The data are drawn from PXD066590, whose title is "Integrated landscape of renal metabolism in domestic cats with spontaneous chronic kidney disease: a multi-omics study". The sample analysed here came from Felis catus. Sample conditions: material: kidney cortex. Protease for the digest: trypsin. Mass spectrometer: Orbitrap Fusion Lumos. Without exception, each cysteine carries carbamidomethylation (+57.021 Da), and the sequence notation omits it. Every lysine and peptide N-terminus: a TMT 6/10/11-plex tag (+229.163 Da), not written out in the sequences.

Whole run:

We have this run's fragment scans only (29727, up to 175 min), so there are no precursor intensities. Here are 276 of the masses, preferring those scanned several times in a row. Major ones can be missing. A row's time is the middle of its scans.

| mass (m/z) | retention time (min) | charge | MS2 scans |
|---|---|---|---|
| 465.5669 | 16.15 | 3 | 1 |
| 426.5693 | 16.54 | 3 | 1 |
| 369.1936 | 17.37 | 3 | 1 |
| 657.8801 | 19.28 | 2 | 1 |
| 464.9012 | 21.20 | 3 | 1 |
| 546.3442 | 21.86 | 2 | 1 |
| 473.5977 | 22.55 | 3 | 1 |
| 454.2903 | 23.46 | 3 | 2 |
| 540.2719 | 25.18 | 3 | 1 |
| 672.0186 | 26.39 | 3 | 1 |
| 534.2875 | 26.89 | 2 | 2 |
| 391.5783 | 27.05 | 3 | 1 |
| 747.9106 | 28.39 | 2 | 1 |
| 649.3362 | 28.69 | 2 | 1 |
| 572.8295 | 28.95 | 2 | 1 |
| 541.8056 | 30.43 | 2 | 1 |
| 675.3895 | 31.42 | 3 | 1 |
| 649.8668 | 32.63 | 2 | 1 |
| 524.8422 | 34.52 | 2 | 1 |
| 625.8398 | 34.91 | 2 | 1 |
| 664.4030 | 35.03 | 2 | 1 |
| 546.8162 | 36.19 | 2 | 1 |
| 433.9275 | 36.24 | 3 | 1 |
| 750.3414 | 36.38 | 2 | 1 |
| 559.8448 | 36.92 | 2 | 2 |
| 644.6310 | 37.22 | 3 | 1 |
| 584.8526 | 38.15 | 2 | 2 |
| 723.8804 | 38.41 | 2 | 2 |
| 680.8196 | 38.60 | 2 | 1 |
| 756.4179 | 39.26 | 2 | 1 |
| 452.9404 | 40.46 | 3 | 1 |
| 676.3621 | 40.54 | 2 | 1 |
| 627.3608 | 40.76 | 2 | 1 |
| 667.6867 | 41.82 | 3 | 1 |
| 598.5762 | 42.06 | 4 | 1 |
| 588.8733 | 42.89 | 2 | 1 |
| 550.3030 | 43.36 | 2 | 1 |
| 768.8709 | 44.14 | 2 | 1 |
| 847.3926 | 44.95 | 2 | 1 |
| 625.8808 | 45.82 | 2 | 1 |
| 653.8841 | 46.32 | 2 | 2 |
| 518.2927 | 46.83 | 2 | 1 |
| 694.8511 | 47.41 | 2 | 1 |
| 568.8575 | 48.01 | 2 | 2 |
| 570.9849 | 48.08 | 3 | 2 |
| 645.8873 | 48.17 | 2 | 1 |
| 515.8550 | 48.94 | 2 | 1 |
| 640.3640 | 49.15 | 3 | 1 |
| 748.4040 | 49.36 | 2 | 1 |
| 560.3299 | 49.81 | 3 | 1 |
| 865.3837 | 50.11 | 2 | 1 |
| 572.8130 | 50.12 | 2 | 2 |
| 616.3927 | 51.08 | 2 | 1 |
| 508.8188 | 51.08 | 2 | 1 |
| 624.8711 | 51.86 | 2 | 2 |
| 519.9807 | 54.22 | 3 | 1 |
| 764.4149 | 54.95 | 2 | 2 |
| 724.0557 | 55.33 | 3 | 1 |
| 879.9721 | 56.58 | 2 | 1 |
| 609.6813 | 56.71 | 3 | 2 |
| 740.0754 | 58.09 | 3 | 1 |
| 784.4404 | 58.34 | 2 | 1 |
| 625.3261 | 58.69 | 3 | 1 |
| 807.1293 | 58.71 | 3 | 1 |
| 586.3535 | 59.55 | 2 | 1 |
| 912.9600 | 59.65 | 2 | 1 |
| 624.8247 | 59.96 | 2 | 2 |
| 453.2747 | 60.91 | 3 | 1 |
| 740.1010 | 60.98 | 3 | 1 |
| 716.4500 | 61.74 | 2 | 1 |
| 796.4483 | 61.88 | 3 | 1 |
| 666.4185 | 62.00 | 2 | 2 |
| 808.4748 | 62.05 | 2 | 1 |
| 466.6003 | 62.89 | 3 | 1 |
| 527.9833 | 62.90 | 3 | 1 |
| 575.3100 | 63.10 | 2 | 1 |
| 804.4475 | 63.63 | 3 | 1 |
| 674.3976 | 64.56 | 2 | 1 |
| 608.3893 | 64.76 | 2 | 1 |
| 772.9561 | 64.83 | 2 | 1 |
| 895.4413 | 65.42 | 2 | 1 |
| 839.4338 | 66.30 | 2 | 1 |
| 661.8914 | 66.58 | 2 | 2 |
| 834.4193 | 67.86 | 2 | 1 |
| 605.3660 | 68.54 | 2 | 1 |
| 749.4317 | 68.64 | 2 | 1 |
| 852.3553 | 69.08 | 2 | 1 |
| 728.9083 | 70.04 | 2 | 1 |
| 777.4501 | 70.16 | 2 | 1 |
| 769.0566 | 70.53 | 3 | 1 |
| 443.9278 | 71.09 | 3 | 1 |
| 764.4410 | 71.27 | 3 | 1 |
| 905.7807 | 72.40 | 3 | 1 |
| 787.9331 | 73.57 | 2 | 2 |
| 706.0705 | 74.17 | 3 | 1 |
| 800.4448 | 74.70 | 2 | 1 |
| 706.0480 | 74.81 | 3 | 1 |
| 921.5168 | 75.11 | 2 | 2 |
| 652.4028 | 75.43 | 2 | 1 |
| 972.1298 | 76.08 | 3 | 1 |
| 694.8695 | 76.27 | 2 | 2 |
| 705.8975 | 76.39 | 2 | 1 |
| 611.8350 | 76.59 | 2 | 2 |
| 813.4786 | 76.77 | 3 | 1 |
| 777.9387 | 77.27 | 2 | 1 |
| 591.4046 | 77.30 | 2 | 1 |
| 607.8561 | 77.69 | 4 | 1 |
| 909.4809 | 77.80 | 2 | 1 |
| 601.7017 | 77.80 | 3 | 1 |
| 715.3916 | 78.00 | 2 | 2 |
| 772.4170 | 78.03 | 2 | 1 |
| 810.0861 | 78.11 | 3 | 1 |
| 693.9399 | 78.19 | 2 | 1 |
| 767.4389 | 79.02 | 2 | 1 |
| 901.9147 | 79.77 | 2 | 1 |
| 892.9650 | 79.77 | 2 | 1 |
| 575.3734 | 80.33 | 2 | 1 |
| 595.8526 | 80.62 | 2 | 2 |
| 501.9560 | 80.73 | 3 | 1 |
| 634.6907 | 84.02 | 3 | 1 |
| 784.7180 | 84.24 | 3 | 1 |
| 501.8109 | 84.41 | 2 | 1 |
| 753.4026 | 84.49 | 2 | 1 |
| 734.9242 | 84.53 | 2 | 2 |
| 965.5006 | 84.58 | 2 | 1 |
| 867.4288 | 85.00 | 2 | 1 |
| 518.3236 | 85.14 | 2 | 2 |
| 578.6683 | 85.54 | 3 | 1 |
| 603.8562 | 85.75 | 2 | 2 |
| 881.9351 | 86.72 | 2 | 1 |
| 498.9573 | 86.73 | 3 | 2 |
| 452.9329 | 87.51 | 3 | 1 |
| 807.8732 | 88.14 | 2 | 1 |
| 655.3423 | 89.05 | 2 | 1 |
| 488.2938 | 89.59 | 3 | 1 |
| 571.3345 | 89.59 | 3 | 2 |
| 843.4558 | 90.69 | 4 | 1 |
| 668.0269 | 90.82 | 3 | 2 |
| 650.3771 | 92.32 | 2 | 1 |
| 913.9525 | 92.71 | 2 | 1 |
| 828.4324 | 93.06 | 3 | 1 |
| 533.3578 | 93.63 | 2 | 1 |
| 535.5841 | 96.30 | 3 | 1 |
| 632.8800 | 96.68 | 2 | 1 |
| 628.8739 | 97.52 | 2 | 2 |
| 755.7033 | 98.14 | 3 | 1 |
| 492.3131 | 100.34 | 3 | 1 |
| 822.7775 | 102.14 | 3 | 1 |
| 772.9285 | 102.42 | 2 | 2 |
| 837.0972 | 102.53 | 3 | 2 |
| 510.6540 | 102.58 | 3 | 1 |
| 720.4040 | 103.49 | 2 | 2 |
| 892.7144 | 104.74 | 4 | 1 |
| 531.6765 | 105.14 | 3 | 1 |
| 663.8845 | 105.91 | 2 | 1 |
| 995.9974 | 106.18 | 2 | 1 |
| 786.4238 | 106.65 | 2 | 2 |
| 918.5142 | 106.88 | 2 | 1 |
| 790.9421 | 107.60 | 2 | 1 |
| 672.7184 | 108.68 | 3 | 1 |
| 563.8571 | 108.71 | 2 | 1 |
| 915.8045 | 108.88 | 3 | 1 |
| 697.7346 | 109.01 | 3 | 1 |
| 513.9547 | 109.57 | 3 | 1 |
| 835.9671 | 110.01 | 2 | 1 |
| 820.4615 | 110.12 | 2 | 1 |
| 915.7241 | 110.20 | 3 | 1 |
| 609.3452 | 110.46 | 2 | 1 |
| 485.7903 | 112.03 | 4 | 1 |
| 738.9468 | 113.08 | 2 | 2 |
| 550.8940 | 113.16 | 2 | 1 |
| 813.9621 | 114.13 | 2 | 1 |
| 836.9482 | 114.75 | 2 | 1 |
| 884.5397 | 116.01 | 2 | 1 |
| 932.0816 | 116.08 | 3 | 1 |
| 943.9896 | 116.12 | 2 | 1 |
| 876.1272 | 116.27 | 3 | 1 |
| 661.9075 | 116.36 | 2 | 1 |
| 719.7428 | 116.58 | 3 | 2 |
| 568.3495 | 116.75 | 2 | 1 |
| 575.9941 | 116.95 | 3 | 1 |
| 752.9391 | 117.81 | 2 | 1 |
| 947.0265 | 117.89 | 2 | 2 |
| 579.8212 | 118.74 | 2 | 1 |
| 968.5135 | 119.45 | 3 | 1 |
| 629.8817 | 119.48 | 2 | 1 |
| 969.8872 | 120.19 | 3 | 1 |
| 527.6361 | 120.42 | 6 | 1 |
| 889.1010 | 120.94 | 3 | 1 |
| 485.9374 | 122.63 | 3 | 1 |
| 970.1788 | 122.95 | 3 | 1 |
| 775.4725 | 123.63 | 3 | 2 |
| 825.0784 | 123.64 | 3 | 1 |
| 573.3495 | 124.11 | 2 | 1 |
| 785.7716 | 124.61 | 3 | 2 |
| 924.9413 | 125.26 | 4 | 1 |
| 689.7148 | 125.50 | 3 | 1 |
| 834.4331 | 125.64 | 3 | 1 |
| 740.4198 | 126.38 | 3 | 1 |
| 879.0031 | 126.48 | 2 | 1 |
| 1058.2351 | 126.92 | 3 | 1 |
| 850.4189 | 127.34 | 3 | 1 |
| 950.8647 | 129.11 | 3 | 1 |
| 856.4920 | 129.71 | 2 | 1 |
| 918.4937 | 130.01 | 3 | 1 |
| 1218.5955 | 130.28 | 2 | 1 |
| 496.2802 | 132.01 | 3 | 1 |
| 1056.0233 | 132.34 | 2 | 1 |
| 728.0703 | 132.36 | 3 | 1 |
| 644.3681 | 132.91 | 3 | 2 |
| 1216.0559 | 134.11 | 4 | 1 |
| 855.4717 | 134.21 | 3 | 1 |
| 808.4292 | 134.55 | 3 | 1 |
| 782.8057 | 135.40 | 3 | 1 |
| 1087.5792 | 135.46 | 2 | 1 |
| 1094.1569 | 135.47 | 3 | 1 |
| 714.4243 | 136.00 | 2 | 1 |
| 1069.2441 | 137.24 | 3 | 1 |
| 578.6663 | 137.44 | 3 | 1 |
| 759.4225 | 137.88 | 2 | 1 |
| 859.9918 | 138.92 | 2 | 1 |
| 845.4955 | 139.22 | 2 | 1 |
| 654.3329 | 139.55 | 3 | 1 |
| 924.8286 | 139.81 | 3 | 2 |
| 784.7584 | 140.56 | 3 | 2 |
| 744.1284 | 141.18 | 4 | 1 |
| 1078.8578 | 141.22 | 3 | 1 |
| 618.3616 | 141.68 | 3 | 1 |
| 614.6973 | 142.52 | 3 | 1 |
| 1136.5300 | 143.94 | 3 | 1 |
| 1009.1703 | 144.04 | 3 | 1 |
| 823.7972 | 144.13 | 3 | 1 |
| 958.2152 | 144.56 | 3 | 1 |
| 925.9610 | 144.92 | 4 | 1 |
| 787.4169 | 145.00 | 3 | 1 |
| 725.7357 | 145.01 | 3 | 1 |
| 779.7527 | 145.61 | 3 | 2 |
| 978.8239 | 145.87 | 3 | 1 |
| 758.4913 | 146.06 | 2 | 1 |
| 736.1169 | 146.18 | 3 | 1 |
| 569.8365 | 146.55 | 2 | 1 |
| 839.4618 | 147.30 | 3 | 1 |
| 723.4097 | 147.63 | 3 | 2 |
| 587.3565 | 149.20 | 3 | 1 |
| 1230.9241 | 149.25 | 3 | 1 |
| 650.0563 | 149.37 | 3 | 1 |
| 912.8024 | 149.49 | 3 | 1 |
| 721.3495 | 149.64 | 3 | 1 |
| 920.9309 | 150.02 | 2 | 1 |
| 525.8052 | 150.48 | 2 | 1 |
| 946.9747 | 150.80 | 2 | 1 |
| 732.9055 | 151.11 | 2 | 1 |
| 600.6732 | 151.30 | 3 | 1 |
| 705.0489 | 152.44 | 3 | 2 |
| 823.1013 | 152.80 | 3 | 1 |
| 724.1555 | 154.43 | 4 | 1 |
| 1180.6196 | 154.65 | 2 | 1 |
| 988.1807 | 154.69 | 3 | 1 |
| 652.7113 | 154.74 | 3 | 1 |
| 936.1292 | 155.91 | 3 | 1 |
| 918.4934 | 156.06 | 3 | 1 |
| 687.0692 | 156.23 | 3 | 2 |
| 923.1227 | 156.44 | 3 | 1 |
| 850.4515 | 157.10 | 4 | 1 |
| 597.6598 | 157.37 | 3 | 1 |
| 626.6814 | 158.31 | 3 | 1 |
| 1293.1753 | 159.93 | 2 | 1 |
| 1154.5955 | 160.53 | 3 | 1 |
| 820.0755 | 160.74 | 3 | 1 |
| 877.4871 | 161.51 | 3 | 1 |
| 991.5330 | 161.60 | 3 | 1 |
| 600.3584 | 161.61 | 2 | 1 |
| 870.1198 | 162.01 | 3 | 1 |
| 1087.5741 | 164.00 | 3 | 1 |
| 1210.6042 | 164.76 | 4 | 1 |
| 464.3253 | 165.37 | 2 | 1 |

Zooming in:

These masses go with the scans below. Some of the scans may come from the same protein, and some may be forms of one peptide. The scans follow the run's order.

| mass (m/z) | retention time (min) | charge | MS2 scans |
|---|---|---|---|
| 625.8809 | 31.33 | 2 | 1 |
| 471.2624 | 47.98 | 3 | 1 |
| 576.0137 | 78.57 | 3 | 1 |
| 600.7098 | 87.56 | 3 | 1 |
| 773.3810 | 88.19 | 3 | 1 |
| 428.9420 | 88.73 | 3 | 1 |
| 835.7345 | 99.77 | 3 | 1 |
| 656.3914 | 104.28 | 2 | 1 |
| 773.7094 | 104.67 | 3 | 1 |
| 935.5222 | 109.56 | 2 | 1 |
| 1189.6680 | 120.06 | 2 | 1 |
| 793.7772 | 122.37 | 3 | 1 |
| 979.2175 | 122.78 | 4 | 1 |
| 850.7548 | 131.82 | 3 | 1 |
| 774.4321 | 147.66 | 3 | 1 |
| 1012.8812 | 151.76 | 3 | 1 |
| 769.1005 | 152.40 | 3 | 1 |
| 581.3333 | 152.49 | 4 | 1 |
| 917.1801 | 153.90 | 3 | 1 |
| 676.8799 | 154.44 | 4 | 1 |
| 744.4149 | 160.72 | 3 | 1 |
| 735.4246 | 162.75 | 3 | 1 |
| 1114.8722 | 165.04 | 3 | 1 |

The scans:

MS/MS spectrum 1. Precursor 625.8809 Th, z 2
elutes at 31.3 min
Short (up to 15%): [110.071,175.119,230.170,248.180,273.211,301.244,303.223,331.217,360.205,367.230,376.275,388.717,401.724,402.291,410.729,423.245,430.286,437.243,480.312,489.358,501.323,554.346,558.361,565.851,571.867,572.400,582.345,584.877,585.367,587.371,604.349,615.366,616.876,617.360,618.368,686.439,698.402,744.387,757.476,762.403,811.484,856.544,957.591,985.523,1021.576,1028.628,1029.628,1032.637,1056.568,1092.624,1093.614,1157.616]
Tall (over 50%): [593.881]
Candidates:
1. TVANM[+15.9949]IK [90%]
Protein: S-phase kinase-associated protein 1 (SKP1, A0ABI7Z9Y1)
Fragment matches:
  230.170 whole tag
  303.223 a1
  331.217 b1
  376.275 y1
  402.291 a2
  430.286 b2
  489.358 y2
  501.323 b3
  572.400 y3-CH4SO
  587.371 a4
  593.881 precursor-CH4SO++
  615.366 b4
  616.876 precursor-H2O++
  617.360 precursor-NH3++
  686.439 y4-CH4SO
  698.402 b5-CH4SO
  744.387 b5-H2O
  757.476 y5-CH4SO
  762.403 b5
  811.484 b6-CH4SO
  856.544 y6-CH4SO
Likely co-fragmented peptide: SPPAHTAIQPELTER [z=3] - y1 175.119, b4 582.345, y8 985.523, y9 1056.568, y10 1157.616

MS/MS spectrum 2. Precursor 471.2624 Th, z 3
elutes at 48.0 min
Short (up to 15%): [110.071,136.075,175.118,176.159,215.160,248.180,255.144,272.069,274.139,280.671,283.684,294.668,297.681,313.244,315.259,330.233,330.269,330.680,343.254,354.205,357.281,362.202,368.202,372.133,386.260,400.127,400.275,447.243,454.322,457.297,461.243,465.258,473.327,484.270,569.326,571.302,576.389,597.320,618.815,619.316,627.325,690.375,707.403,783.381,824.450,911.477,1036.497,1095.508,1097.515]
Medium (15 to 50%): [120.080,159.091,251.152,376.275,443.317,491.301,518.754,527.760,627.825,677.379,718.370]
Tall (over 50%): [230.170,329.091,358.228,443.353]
Candidates:
1. RDSFWDK [99%]
Protein: Long-chain-fatty-acid--CoA ligase (ACSL5, A0ABI7W132)
Fragment matches:
  120.080 Imm-F
  159.091 Imm-W
  230.170 whole tag
  251.152 b2++
  294.668 b3++
  330.680 y3-NH3++
  368.202 b4++
  376.275 y1
  461.243 b5++
  465.258 precursor-H2O+++
  484.270 b2-NH3
  491.301 y2
  518.754 b6++
  571.302 b3-NH3
  677.379 y3
  718.370 b4-NH3
  824.450 y4
  911.477 y5
  1036.497 b6

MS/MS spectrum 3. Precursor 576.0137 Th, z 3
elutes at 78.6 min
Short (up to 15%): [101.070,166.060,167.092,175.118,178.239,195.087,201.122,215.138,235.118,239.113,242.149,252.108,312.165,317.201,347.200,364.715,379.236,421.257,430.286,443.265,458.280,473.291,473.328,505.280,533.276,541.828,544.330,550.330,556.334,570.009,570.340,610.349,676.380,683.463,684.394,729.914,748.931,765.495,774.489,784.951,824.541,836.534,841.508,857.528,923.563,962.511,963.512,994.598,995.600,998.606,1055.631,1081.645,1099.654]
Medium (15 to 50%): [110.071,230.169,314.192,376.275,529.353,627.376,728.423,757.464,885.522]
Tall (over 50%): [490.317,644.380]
Candidates:
1. SLVDLQLTHNK [99%]
Protein: Lumican (LUM, A0ABI7X631)
Fragment matches:
  101.070 Imm-Q
  110.071 Imm-H
  215.138 int. LT
  230.169 whole tag
  239.113 int. TH
  242.149 int. LQ
  252.108 int. HN
  314.192 y3++
  317.201 b1
  364.715 y4++
  376.275 y1
  421.257 y5++
  430.286 b2
  473.291 y2-NH3
  490.317 y2
  529.353 b3
  541.828 y7++
  570.009 precursor-H2O+++
  570.340 precursor-NH3+++
  610.349 y3-NH3
  627.376 y3
  644.380 b4
  728.423 y4
  757.464 b5
  841.508 y5
  857.528 a6
  885.522 b6
  998.606 b7
  1081.645 b8-H2O
  1099.654 b8

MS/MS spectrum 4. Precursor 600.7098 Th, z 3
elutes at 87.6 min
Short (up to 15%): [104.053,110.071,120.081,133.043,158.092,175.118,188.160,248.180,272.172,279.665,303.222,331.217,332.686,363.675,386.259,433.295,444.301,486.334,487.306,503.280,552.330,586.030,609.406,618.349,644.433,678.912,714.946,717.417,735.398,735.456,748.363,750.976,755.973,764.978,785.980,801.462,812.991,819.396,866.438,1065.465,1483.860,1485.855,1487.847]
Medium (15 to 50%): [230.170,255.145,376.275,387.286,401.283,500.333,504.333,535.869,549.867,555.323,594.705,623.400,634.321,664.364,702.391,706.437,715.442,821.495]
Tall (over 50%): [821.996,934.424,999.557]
Candidates:
1. TLKPTVFPSVPR [99%]
Protein: Long-chain-fatty-acid--CoA ligase (ACSL5, A0ABI7W132)
Fragment matches:
  120.081 Imm-F
  158.092 y1-NH3
  175.118 y1
  230.170 whole tag
  255.145 y2-NH3
  272.172 y2
  303.222 a1
  331.217 b1
  401.283 b3++
  444.301 b2
  500.333 b5++
  549.867 b6++
  555.323 y5
  594.705 precursor-H2O+++
  623.400 b7++
  678.912 y10++
  702.391 y6
  706.437 b9-H2O++
  715.442 b9++
  735.456 y11++
  755.973 b10-H2O++
  764.978 b10++
  801.462 y7
  999.557 y9

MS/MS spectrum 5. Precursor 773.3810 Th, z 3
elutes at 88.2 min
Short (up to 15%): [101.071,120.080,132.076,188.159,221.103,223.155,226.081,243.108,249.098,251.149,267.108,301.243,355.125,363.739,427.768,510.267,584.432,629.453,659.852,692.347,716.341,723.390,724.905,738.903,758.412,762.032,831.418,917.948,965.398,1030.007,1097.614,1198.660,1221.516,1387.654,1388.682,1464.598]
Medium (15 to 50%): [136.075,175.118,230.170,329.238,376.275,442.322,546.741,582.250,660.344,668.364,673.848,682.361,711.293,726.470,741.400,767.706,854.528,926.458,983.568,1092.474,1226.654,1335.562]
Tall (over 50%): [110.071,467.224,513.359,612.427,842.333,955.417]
Candidates:
1. VLAVNQENEHLMEDYER [99%]
Protein: Actinin alpha 4 (ACTN4, A0ABI8AA22)
Fragment matches:
  101.071 Imm-Q
  110.071 Imm-H
  136.075 Imm-Y
  175.118 y1
  223.155 int. HL-CO
  230.170 whole tag
  243.108 int. NQ
  249.098 int. EH-H2O
  251.149 int. HL
  267.108 int. EH
  301.243 a1
  329.238 b1
  442.322 b2
  467.224 y3
  513.359 b3
  546.741 y8++
  582.250 y4
  584.432 a4
  612.427 b4
  673.848 b10-NH3++
  682.361 b10++
  711.293 y5
  726.470 b5
  738.903 b11++
  767.706 precursor-NH3+++
  842.333 y6
  854.528 b6
  917.948 b14-NH3++
  926.458 b14++
  955.417 y7
  983.568 b7
  1092.474 y8
  1097.614 b8
  1198.660 a9
  1221.516 y9
  1226.654 b9
  1335.562 y10
  1464.598 y11

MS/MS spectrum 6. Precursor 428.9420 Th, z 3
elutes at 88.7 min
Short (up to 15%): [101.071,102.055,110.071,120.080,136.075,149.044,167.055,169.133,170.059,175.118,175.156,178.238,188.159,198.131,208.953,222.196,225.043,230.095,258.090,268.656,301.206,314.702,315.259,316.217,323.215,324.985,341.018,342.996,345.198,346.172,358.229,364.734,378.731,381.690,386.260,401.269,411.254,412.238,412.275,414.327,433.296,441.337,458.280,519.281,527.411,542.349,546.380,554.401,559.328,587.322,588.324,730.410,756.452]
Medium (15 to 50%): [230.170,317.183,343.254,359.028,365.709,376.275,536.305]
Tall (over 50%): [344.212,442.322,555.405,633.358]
Candidates:
1. IVLPPCK [99%]
Protein: Ig-like domain-containing protein (A0ABI7Y2L6)
Fragment matches:
  230.095 int. PC-CO
  230.170 whole tag
  258.090 int. PC
  268.656 y2++
  315.259 a1
  317.183 y3++
  343.254 b1
  365.709 y4++
  376.275 y1
  414.327 a2
  442.322 b2
  519.281 y2-NH3
  527.411 a3
  536.305 y2
  555.405 b3
  633.358 y3
  730.410 y4

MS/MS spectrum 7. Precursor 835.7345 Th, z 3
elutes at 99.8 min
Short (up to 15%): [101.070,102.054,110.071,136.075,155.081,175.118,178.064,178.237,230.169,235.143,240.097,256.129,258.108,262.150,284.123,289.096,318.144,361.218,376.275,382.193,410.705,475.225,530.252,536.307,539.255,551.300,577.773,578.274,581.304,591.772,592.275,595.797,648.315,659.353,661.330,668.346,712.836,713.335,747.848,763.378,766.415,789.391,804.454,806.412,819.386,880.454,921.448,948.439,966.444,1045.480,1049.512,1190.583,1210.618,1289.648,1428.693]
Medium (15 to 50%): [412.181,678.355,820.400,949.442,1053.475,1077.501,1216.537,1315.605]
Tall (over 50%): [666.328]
Candidates:
1. ASYDPGEQIVYSCQPGYVSR [99%]
Protein: Beta-2-glycoprotein 1 (APOH, A0ABI7X0V5)
Fragment matches:
  101.070 Imm-Q
  102.054 Imm-E
  136.075 Imm-Y
  155.081 int. PG
  175.118 y1
  230.169 whole tag
  240.097 int. EQ-H2O
  258.108 int. EQ
  262.150 y2
  284.123 int. PGE
  289.096 int. CQ
  318.144 int. PGY
  361.218 y3
  412.181 int. PGEQ
  551.300 b3
  581.304 y5
  648.315 b4-H2O
  661.330 y6-NH3
  666.328 b4
  678.355 y6
  763.378 b5
  789.391 y7-NH3
  806.412 y7
  820.400 b6
  921.448 a7
  948.439 y8-H2O
  949.442 b7
  966.444 y8
  1049.512 a8
  1053.475 y9
  1077.501 b8
  1190.583 b9
  1216.537 y10
  1289.648 b10
  1315.605 y11
  1428.693 y12

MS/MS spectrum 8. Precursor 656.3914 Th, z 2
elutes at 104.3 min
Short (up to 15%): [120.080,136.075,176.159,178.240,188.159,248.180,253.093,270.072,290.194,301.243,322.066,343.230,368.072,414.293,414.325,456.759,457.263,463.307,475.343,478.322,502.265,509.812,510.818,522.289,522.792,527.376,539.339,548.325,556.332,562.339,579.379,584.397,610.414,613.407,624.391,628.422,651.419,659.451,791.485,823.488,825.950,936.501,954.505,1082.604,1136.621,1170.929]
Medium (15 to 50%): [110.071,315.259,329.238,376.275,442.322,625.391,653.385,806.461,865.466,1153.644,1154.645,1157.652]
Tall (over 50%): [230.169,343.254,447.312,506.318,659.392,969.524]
Candidates:
1. IYFPDAK [99%]
Protein: Acyl-coenzyme A thioesterase THEM4 (THEM4, A0ABI7ZEE3)
Fragment matches:
  120.080 Imm-F
  136.075 Imm-Y
  230.169 whole tag
  315.259 a1
  343.254 b1
  376.275 y1
  447.312 y2
  478.322 a2
  506.318 b2
  562.339 y3
  625.391 a3
  653.385 b3
  659.392 y4
  806.461 y5
  865.466 b5
  936.501 b6
  969.524 y6

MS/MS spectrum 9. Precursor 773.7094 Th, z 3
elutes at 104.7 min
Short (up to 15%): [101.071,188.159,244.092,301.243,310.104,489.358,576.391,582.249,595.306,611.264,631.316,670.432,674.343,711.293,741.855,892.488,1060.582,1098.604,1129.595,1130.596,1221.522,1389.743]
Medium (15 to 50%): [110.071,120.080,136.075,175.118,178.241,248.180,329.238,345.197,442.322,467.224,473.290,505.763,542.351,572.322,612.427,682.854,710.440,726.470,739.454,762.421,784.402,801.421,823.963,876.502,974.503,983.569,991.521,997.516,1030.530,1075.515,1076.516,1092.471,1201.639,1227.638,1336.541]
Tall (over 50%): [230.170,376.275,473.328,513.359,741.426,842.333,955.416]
Relative to scan 5, this peptide measures about 0.99 Da heavier. Recurring here: scan 5's y1, y3, y4, y5, y6, y7, y8 and y9. Shifted by that mass, divided by the ion's charge: that scan's b8 to 1098.604, b9 to 1227.638, b10++ to 682.854, y10 to 1336.541.
Candidates:
1. VLAVNQEN[+0.9840]EHLMEDYER [99%]
Protein: Actinin alpha 4 (ACTN4, A0ABI8AA22)
Fragment matches:
  101.071 Imm-Q
  110.071 Imm-H
  136.075 Imm-Y
  175.118 y1
  230.170 whole tag
  301.243 a1
  329.238 b1
  442.322 b2
  467.224 y3
  513.359 b3
  582.249 y4
  611.264 y9++
  612.427 b4
  674.343 b10-NH3++
  682.854 b10++
  711.293 y5
  726.470 b5
  842.333 y6
  955.416 y7
  983.569 b7
  1092.471 y8
  1098.604 b8
  1221.522 y9
  1227.638 b9
  1336.541 y10

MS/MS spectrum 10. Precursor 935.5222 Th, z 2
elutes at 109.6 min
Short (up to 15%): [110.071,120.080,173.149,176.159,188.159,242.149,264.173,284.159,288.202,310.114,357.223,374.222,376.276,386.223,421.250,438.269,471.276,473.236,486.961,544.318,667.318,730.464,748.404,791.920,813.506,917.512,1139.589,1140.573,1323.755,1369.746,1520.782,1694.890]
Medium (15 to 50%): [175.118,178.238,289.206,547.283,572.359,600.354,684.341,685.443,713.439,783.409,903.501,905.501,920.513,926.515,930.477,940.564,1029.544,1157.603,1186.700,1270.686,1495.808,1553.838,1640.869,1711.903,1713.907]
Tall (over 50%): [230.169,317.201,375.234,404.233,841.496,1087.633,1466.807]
Candidates:
1. SSPVLQVFVHGDSLR [99%]
Protein: Long-chain-fatty-acid--CoA ligase (ACSL5, A0ABI7W132)
Fragment matches:
  110.071 Imm-H
  120.080 Imm-F
  175.118 y1
  230.169 whole tag
  242.149 int. LQ
  284.159 int. SPV
  288.202 y2
  289.206 a1
  310.114 int. HGD
  317.201 b1
  357.223 y3-H2O
  375.234 y3
  386.223 b2-H2O
  404.233 b2
  438.269 int. PVLQ
  473.236 y4-NH3
  547.283 y5
  572.359 a4
  600.354 b4
  667.318 y6-NH3
  684.341 y6
  685.443 a5
  713.439 b5
  748.404 b12++
  783.409 y7
  791.920 b13++
  813.506 a6
  841.496 b6
  926.515 precursor-H2O++
  930.477 y8
  940.564 b7
  1029.544 y9
  1087.633 b8
  1139.589 y10-H2O
  1140.573 y10-NH3
  1157.603 y10
  1186.700 b9
  1270.686 y11
  1323.755 b10
  1369.746 y12
  1466.807 y13
  1495.808 b12
  1553.838 y14

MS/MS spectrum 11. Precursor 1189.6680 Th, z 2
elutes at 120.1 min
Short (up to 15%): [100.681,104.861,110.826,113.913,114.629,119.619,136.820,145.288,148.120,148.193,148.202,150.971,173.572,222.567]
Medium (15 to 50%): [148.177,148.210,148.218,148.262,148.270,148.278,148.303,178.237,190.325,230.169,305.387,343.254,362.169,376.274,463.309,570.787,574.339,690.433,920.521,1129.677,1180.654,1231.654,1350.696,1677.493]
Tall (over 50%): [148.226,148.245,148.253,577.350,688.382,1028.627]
Candidates:
1. LSGSNPYTTVTPQIINSK [99%]
Protein: Actinin alpha 4 (ACTN4, A0ABI8AA22)
Fragment matches:
  230.169 whole tag
  343.254 b1
  362.169 int. PYT
  376.274 y1
  463.309 y2
  574.339 b4
  577.350 y3
  688.382 b5
  690.433 y4
  1028.627 y7
  1129.677 y8
  1180.654 precursor-H2O++
  1231.654 b10-H2O
  1350.696 b11

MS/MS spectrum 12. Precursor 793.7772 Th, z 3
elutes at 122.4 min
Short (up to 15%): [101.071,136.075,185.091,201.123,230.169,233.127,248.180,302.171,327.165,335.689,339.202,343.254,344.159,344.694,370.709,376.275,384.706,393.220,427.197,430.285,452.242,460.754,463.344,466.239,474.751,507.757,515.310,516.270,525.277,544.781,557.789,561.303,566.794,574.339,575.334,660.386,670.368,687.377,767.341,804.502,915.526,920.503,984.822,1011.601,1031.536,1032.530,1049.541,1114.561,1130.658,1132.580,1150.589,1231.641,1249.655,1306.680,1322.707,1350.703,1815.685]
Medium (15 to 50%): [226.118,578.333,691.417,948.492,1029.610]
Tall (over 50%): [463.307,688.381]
Compared with scan 11, the neutral mass is about 0.99 Da heavier. Shared peaks include that scan's b1, b4, b5, b11, y1 and y2. Moved by the same mass: scan 11's y3 to 578.333, y4 to 691.417, y7 to 1029.610, y8 to 1130.658.
Candidates:
1. LSGSNPYTTVTPQIIN[+0.9840]SK [99%]
Protein: Actinin alpha 4 (ACTN4, A0ABI8AA22)
Fragment matches:
  101.071 Imm-Q
  136.075 Imm-Y
  201.123 int. TV
  226.118 int. PQ
  230.169 whole tag
  302.171 int. TTV
  327.165 int. TPQ
  339.202 int. PQI
  343.254 b1
  376.275 y1
  430.285 b2
  463.307 y2
  515.310 y7++
  561.303 y3-NH3
  574.339 b4
  578.333 y3
  660.386 a5
  670.368 b5-H2O
  688.381 b5
  691.417 y4
  804.502 y5
  915.526 y6-NH3
  920.503 a7
  948.492 b7
  1011.601 y7-H2O
  1029.610 y7
  1031.536 b8-H2O
  1049.541 b8
  1130.658 y8
  1132.580 b9-H2O
  1150.589 b9
  1231.641 b10-H2O
  1249.655 b10
  1322.707 a11
  1350.703 b11

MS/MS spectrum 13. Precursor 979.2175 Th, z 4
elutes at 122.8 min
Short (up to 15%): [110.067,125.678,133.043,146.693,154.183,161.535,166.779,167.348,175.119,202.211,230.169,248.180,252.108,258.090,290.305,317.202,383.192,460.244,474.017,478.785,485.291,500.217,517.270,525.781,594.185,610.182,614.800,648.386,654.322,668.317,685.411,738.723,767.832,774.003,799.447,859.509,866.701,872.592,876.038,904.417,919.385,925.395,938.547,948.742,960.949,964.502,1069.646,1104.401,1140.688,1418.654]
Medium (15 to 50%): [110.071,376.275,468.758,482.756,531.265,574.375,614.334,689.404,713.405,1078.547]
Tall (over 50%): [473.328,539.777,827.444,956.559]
Candidates: no confident match

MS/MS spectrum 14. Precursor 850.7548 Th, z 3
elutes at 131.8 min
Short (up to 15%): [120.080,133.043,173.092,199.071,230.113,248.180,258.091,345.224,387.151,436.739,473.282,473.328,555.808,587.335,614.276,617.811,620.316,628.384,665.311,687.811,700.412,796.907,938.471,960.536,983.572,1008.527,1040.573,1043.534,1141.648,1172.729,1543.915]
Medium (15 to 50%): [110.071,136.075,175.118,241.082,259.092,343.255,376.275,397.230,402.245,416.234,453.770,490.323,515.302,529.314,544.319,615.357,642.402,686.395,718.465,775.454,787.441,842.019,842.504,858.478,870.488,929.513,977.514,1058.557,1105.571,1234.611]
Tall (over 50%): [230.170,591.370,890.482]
Candidates:
1. LFTPSDSQEEEEAATAAAAGGLR [99%]
Protein: RAB11 family interacting protein 5 (RAB11FIP5, A0ABI7XL84)
Fragment matches:
  120.080 Imm-F
  173.092 int. AT
  175.118 y1
  230.170 whole tag
  241.082 int. EE-H2O
  259.092 int. EE
  343.255 b1
  345.224 y3
  387.151 int. QEE
  402.245 y4
  473.282 y5
  490.323 b2
  544.319 y6
  591.370 b3
  615.357 y7
  686.395 y8
  775.454 b5
  787.441 y9
  858.478 y10
  890.482 b6
  929.513 y11
  977.514 b7
  1058.557 y12
  1105.571 b8
  1234.611 b9

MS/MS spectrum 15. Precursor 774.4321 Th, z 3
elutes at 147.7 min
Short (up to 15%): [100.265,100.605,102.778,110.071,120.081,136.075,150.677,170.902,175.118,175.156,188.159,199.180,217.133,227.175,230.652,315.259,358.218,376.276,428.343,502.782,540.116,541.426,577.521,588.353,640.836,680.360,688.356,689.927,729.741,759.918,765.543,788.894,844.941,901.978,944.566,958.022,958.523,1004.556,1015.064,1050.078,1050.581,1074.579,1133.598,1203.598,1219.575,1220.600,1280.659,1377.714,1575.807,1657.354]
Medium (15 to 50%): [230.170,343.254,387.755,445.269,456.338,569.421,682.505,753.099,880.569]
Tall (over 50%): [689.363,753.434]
Candidates:
1. LIILM[+15.9949]DPFEDDLKER [99%]
Protein: Long-chain-fatty-acid--CoA ligase (ACSL5, A0ABI7W132)
Fragment matches:
  120.081 Imm-F
  175.118 y1
  199.180 int. II-CO
  227.175 int. II
  230.170 whole tag
  315.259 a1
  343.254 b1
  387.755 y4++
  428.343 a2
  445.269 y5++
  456.338 b2
  502.782 y6++
  541.426 a3
  569.421 b3
  640.836 y8++
  680.360 y9-H2O++
  682.505 b4
  689.363 y9++
  753.099 precursor-CH4SO+++
  753.434 precursor-CH4SO+++ 13C
  765.543 b5-CH4SO
  880.569 b6-CH4SO
  944.566 b6
  1004.556 y6
  1133.598 y7
  1280.659 y8
  1377.714 y9

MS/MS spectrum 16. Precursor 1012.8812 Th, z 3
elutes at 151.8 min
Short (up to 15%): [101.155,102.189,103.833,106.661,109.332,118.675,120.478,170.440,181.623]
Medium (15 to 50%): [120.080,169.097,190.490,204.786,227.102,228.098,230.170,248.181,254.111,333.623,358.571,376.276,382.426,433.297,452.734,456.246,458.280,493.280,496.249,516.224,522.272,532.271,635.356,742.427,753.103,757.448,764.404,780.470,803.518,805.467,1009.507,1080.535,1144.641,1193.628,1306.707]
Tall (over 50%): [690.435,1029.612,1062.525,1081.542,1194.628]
Candidates:
1. YELESASAILPSSALEDPELGSLGK as its M+2 isotope [99%]
Protein: RAB11 family interacting protein 5 (RAB11FIP5, A0ABI7XL84)
Fragment matches:
  227.102 int. PE
  230.170 whole tag
  376.276 y1
  433.297 y2
  456.246 int. PSSAL
  522.272 b2
  635.356 b3
  690.435 y5
  764.404 b4
  803.518 y6
  1009.507 b7
  1029.612 y8
  1062.525 b8-H2O
  1080.535 b8
  1081.542 b8 13C
  1144.641 y9
  1193.628 b9
  1194.628 b9 13C
  1306.707 b10

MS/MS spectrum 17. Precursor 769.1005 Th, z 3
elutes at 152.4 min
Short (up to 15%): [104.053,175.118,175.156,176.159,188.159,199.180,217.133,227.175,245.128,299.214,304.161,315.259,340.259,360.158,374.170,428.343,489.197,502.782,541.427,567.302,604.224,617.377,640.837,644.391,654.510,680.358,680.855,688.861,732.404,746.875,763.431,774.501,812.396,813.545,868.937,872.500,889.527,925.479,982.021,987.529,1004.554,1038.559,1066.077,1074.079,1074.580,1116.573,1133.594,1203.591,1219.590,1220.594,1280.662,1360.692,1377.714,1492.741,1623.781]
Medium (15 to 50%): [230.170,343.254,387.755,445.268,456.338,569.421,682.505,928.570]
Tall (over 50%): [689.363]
Relative to scan 15, the neutral mass is about 15.99 Da lighter. Shared peaks include that scan's y5++, y6, y6++, y7, y8, y8++, y9 and y9++. Moved by the same mass: that scan's b6 to 928.570.
Candidates:
1. LIILMDPFEDDLKER [99%]
Protein: Long-chain-fatty-acid--CoA ligase (ACSL5, A0ABI7W132)
Fragment matches:
  104.053 Imm-M
  175.118 y1
  199.180 int. II-CO
  217.133 int. PF-CO
  227.175 int. II
  230.170 whole tag
  245.128 int. PF
  304.161 y2
  315.259 a1
  340.259 int. IIL
  343.254 b1
  360.158 int. LMD
  374.170 int. PFE
  387.755 y4++
  428.343 a2
  445.268 y5++
  456.338 b2
  489.197 int. DPFE
  502.782 y6++
  541.427 a3
  567.302 y7++
  569.421 b3
  604.224 int. PFEDD
  640.837 y8++
  644.391 y3-NH3
  654.510 a4
  680.358 y9-H2O++
  680.855 y9-NH3++
  682.505 b4
  689.363 y9++
  746.875 y10++
  774.501 y4
  812.396 y11++
  813.545 b5
  868.937 y12++
  872.500 y5-NH3
  889.527 y5
  925.479 y13++
  928.570 b6
  982.021 y14++
  987.529 y6-NH3
  1004.554 y6
  1116.573 y7-NH3
  1133.594 y7
  1280.662 y8
  1360.692 y9-NH3
  1377.714 y9
  1492.741 y10
  1623.781 y11

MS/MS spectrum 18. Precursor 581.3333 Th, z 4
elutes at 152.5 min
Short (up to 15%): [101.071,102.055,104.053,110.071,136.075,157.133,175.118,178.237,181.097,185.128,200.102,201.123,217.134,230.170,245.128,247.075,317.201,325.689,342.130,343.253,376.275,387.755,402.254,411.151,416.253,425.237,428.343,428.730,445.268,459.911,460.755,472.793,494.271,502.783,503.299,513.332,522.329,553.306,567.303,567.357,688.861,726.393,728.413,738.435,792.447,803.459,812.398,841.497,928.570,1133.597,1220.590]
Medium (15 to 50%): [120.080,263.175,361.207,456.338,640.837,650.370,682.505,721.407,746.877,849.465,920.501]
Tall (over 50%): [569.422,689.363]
Candidates:
1. LIILM[+15.9949]DPFEDDLKER as its M+1 isotope [90%]
Protein: Long-chain-fatty-acid--CoA ligase (ACSL5, A0ABI7W132)
Fragment matches:
  102.055 Imm-E
  104.053 Imm-M
  120.080 Imm-F
  175.118 y1
  217.134 int. PF-CO
  230.170 whole tag
  245.128 int. PF
  343.253 b1
  387.755 y4++
  428.343 a2
  445.268 y5++
  456.338 b2
  459.911 y9+++
  494.271 y6-NH3++
  502.783 y6++
  567.303 y7++
  569.422 b3
  640.837 y8++
  682.505 b4
  689.363 y9++
  746.877 y10++
  1133.597 y7

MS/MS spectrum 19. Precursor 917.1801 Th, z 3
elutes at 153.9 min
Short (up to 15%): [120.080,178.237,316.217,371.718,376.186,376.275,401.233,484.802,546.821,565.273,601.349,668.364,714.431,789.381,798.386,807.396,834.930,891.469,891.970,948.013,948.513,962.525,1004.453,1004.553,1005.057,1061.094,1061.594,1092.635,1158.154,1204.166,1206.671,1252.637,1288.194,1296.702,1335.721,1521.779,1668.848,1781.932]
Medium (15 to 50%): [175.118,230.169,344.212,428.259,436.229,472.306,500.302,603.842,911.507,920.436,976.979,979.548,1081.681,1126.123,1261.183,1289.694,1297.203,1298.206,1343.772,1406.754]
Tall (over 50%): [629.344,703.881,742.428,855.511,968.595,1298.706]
Candidates:
1. NGVEILLLFDAENLGKENFR [99%]
Protein: Long-chain-fatty-acid--CoA ligase (ACSL5, A0ABI7W132)
Fragment matches:
  120.080 Imm-F
  175.118 y1
  230.169 whole tag
  316.217 a1
  344.212 b1
  376.186 int. LFD
  401.233 b2
  436.229 y3
  472.306 a3
  500.302 b3
  546.821 y7++
  565.273 y4
  601.349 a4
  603.842 y8++
  629.344 b4
  668.364 y9++
  703.881 y10++
  714.431 a5
  742.428 b5
  834.930 y12++
  855.511 b6
  891.469 y13++
  891.970 y13++ 13C
  911.507 precursor-NH3+++
  948.013 y14++
  948.513 y14++ 13C
  962.525 y6-NH3
  968.595 b7
  979.548 y6
  1004.553 y15++
  1005.057 y15++ 13C
  1061.094 y16++
  1061.594 y16++ 13C
  1081.681 b8
  1092.635 y7
  1206.671 y8
  1335.721 y9
  1343.772 b10
  1406.754 y10
  1521.779 y11
  1668.848 y12
  1781.932 y13

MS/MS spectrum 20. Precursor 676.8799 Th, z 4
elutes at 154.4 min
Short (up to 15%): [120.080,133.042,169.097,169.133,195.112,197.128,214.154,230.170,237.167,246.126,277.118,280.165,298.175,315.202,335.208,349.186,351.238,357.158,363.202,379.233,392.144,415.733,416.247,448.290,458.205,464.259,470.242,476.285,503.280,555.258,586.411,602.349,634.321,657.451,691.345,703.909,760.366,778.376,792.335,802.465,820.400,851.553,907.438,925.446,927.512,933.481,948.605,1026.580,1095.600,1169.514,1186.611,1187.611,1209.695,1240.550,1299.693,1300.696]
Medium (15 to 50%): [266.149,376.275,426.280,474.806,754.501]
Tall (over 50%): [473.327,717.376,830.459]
Candidates:
1. WSVDLPVCLPVTCPPPAIPK [99%]
Protein: Beta-2-glycoprotein 1 (APOH, A0ABI7X0V5)
Fragment matches:
  133.042 Imm-C(cam)
  169.097 int. PA
  169.133 int. PV-CO
  195.112 int. PP
  197.128 int. PV
  230.170 whole tag
  237.167 y2++
  266.149 int. PPA
  280.165 int. PVT-H2O
  298.175 int. PVT
  357.158 int. PVC
  363.202 int. PPPA
  376.275 y1
  379.233 int. PPAI
  416.247 b1
  426.280 y6++
  458.205 int. PVTC
  470.242 int. LPVC
  473.327 y2
  474.806 y7++
  476.285 int. PPPAI
  503.280 b2
  555.258 int. PVTCP
  586.411 y3
  602.349 b3
  657.451 y4
  717.376 b4
  754.501 y5
  802.465 a5
  830.459 b5
  851.553 y6
  927.512 b6
  948.605 y7
  1026.580 b7
  1186.611 b8
  1187.611 b8 13C
  1299.693 b9
  1300.696 b9 13C

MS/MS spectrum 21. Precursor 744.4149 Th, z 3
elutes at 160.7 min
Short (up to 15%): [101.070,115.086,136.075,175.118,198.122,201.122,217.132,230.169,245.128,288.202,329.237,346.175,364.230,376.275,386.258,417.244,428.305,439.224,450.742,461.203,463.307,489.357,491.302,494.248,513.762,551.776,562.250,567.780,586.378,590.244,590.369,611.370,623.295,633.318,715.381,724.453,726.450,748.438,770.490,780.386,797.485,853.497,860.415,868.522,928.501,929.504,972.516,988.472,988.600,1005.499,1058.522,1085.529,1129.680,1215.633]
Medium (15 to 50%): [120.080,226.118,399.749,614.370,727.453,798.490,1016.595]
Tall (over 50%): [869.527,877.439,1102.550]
Candidates:
1. VVGELAAFLPQPFTDEIR [99%]
Protein: N-acylethanolamine-hydrolyzing acid amidase (NAAA, A0ABI7X3P4)
Fragment matches:
  101.070 Imm-Q
  120.080 Imm-F
  175.118 y1
  198.122 int. PQ-CO
  217.132 int. PF-CO
  226.118 int. PQ
  230.169 whole tag
  245.128 int. PF
  288.202 y2
  329.237 b1
  346.175 int. PFT
  417.244 y3
  428.305 b2
  439.224 y7++
  461.203 int. PFTD
  494.248 y8-H2O++
  551.776 y9++
  586.378 a4
  590.244 int. PFTDE
  614.370 b4
  633.318 y5
  727.453 b5
  770.490 a6
  780.386 y6
  798.490 b6
  860.415 y7-NH3
  869.527 b7
  877.439 y7
  988.472 y8-NH3
  988.600 a8
  1005.499 y8
  1016.595 b8
  1085.529 y9-NH3
  1102.550 y9
  1129.680 b9
  1215.633 y10

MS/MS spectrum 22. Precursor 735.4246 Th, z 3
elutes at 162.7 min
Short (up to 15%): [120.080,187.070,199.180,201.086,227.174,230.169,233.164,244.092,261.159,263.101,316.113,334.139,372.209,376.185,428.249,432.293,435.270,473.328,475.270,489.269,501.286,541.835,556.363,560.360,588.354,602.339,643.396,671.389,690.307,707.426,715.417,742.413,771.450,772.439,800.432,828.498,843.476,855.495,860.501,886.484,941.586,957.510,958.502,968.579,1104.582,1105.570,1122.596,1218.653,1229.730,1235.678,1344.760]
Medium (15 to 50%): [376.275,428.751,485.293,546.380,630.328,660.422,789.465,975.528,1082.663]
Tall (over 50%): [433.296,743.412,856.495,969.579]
Candidates:
1. N[+0.9840]GVEILLLFDAENLGK [95%]
Protein: Long-chain-fatty-acid--CoA ligase (ACSL5, A0ABI7W132)
Fragment matches:
  120.080 Imm-F
  187.070 int. DA
  199.180 int. IL-CO
  201.086 int. AE
  227.174 int. IL
  230.169 whole tag
  233.164 int. LF-CO
  244.092 int. EN
  261.159 int. LF
  263.101 int. FD
  316.113 int. DAE
  334.139 int. FDA
  376.185 int. LFD
  376.275 y1
  433.296 y2
  489.269 int. LLFD
  501.286 b3
  546.380 y3
  630.328 b4
  643.396 y4-NH3
  660.422 y4
  715.417 a5
  743.412 b5
  771.450 y5-H2O
  772.439 y5-NH3
  789.465 y5
  828.498 a6
  843.476 y6-NH3
  856.495 b6
  860.501 y6
  941.586 a7
  957.510 y7-H2O
  958.502 y7-NH3
  969.579 b7
  975.528 y7
  1082.663 b8
  1104.582 y8-H2O
  1105.570 y8-NH3
  1122.596 y8
  1218.653 y9-NH3
  1229.730 b9
  1235.678 y9
  1344.760 b10

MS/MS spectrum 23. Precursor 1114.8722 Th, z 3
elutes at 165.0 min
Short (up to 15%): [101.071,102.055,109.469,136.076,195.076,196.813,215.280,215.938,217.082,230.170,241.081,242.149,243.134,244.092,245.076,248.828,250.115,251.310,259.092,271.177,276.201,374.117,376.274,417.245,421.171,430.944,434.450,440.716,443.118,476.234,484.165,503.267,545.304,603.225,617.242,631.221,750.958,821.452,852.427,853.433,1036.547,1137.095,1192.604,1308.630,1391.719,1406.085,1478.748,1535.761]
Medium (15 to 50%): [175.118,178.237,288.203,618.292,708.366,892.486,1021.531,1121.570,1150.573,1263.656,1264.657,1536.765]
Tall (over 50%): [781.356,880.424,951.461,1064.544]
Candidates:
1. TGDDYVAIGADEEELGSQIEEAIYQEIR [99%]
Protein: Transcription elongation factor A1 (TCEA1, A0ABI7Y3J7)
Fragment matches:
  101.071 Imm-Q
  102.055 Imm-E
  136.076 Imm-Y
  175.118 y1
  217.082 int. DE-CO
  230.170 whole tag
  241.081 int. EE-H2O
  242.149 int. QI
  243.134 int. EL
  244.092 int. GAD
  245.076 int. DE
  259.092 int. EE
  271.177 y2-NH3
  288.203 y2
  374.117 int. DEE
  417.245 y3
  421.171 int. YQE
  503.267 b3
  545.304 y4
  618.292 b4
  708.366 y5
  781.356 b5
  821.452 y6
  852.427 a6
  853.433 a6 13C
  880.424 b6
  892.486 y7
  951.461 b7
  1021.531 y8
  1036.547 a8
  1064.544 b8
  1121.570 b9
  1150.573 y9
  1192.604 b10
  1263.656 y10
  1264.657 y10 13C
  1391.719 y11
  1478.748 y12
  1535.761 y13
  1536.765 y13 13C

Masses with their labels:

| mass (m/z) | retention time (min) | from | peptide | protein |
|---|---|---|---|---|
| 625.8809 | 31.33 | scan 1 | TVANM[+15.9949]IK | SKP1 |
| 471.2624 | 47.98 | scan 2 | RDSFWDK | ACSL5 |
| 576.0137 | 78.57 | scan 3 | SLVDLQLTHNK | LUM |
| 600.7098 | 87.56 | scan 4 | TLKPTVFPSVPR | ACSL5 |
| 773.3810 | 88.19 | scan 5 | VLAVNQENEHLMEDYER | ACTN4 |
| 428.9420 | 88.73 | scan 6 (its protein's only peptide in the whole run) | IVLPPCK | Ig-like domain-containing protein (A0ABI7Y2L6) (rests on one peptide) |
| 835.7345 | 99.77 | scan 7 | ASYDPGEQIVYSCQPGYVSR | APOH |
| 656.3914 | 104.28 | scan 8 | IYFPDAK | THEM4 |
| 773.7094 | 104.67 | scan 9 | VLAVNQEN[+0.9840]EHLMEDYER | ACTN4 |
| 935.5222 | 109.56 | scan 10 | SSPVLQVFVHGDSLR | ACSL5 |
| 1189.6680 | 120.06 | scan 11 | LSGSNPYTTVTPQIINSK | ACTN4 |
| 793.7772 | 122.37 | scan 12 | LSGSNPYTTVTPQIIN[+0.9840]SK | ACTN4 |
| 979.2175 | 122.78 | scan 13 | unlabelled | - |
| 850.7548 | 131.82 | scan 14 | LFTPSDSQEEEEAATAAAAGGLR | RAB11FIP5 |
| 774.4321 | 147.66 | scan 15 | LIILM[+15.9949]DPFEDDLKER | ACSL5 |
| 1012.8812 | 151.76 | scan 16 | YELESASAILPSSALEDPELGSLGK as its M+2 isotope | RAB11FIP5 |
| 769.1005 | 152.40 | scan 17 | LIILMDPFEDDLKER | ACSL5 |
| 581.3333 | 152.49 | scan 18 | LIILM[+15.9949]DPFEDDLKER as its M+1 isotope | ACSL5 |
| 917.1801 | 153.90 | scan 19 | NGVEILLLFDAENLGKENFR | ACSL5 |
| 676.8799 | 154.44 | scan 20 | WSVDLPVCLPVTCPPPAIPK | APOH |
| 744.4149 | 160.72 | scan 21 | VVGELAAFLPQPFTDEIR | NAAA |
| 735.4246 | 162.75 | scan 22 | N[+0.9840]GVEILLLFDAENLGK | ACSL5 |
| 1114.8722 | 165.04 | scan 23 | TGDDYVAIGADEEELGSQIEEAIYQEIR | TCEA1 |

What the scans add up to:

- Scans 2, 4, 10, 15, 17, 18, 19 and 22: 6 peptides of Long-chain-fatty-acid--CoA ligase (ACSL5, A0ABI7W132). These scans cover residues 261-275, 279-298, 395-406, 446-452 and 618-632 of its 736 residues.
- Scans 5, 9, 11 and 12: 2 peptides of Actinin alpha 4 (ACTN4, A0ABI8AA22). These scans cover residues 397-413 and 718-735 of its 1078 residues.
- Scans 7 and 20: 2 peptides of Beta-2-glycoprotein 1 (APOH, A0ABI7X0V5). These scans cover residues 39-58 and 130-149 of its 382 residues.
- Scans 14 and 16: 2 peptides of RAB11 family interacting protein 5 (RAB11FIP5, A0ABI7XL84). These scans cover residues 203-227 and 903-925 of its 1314 residues.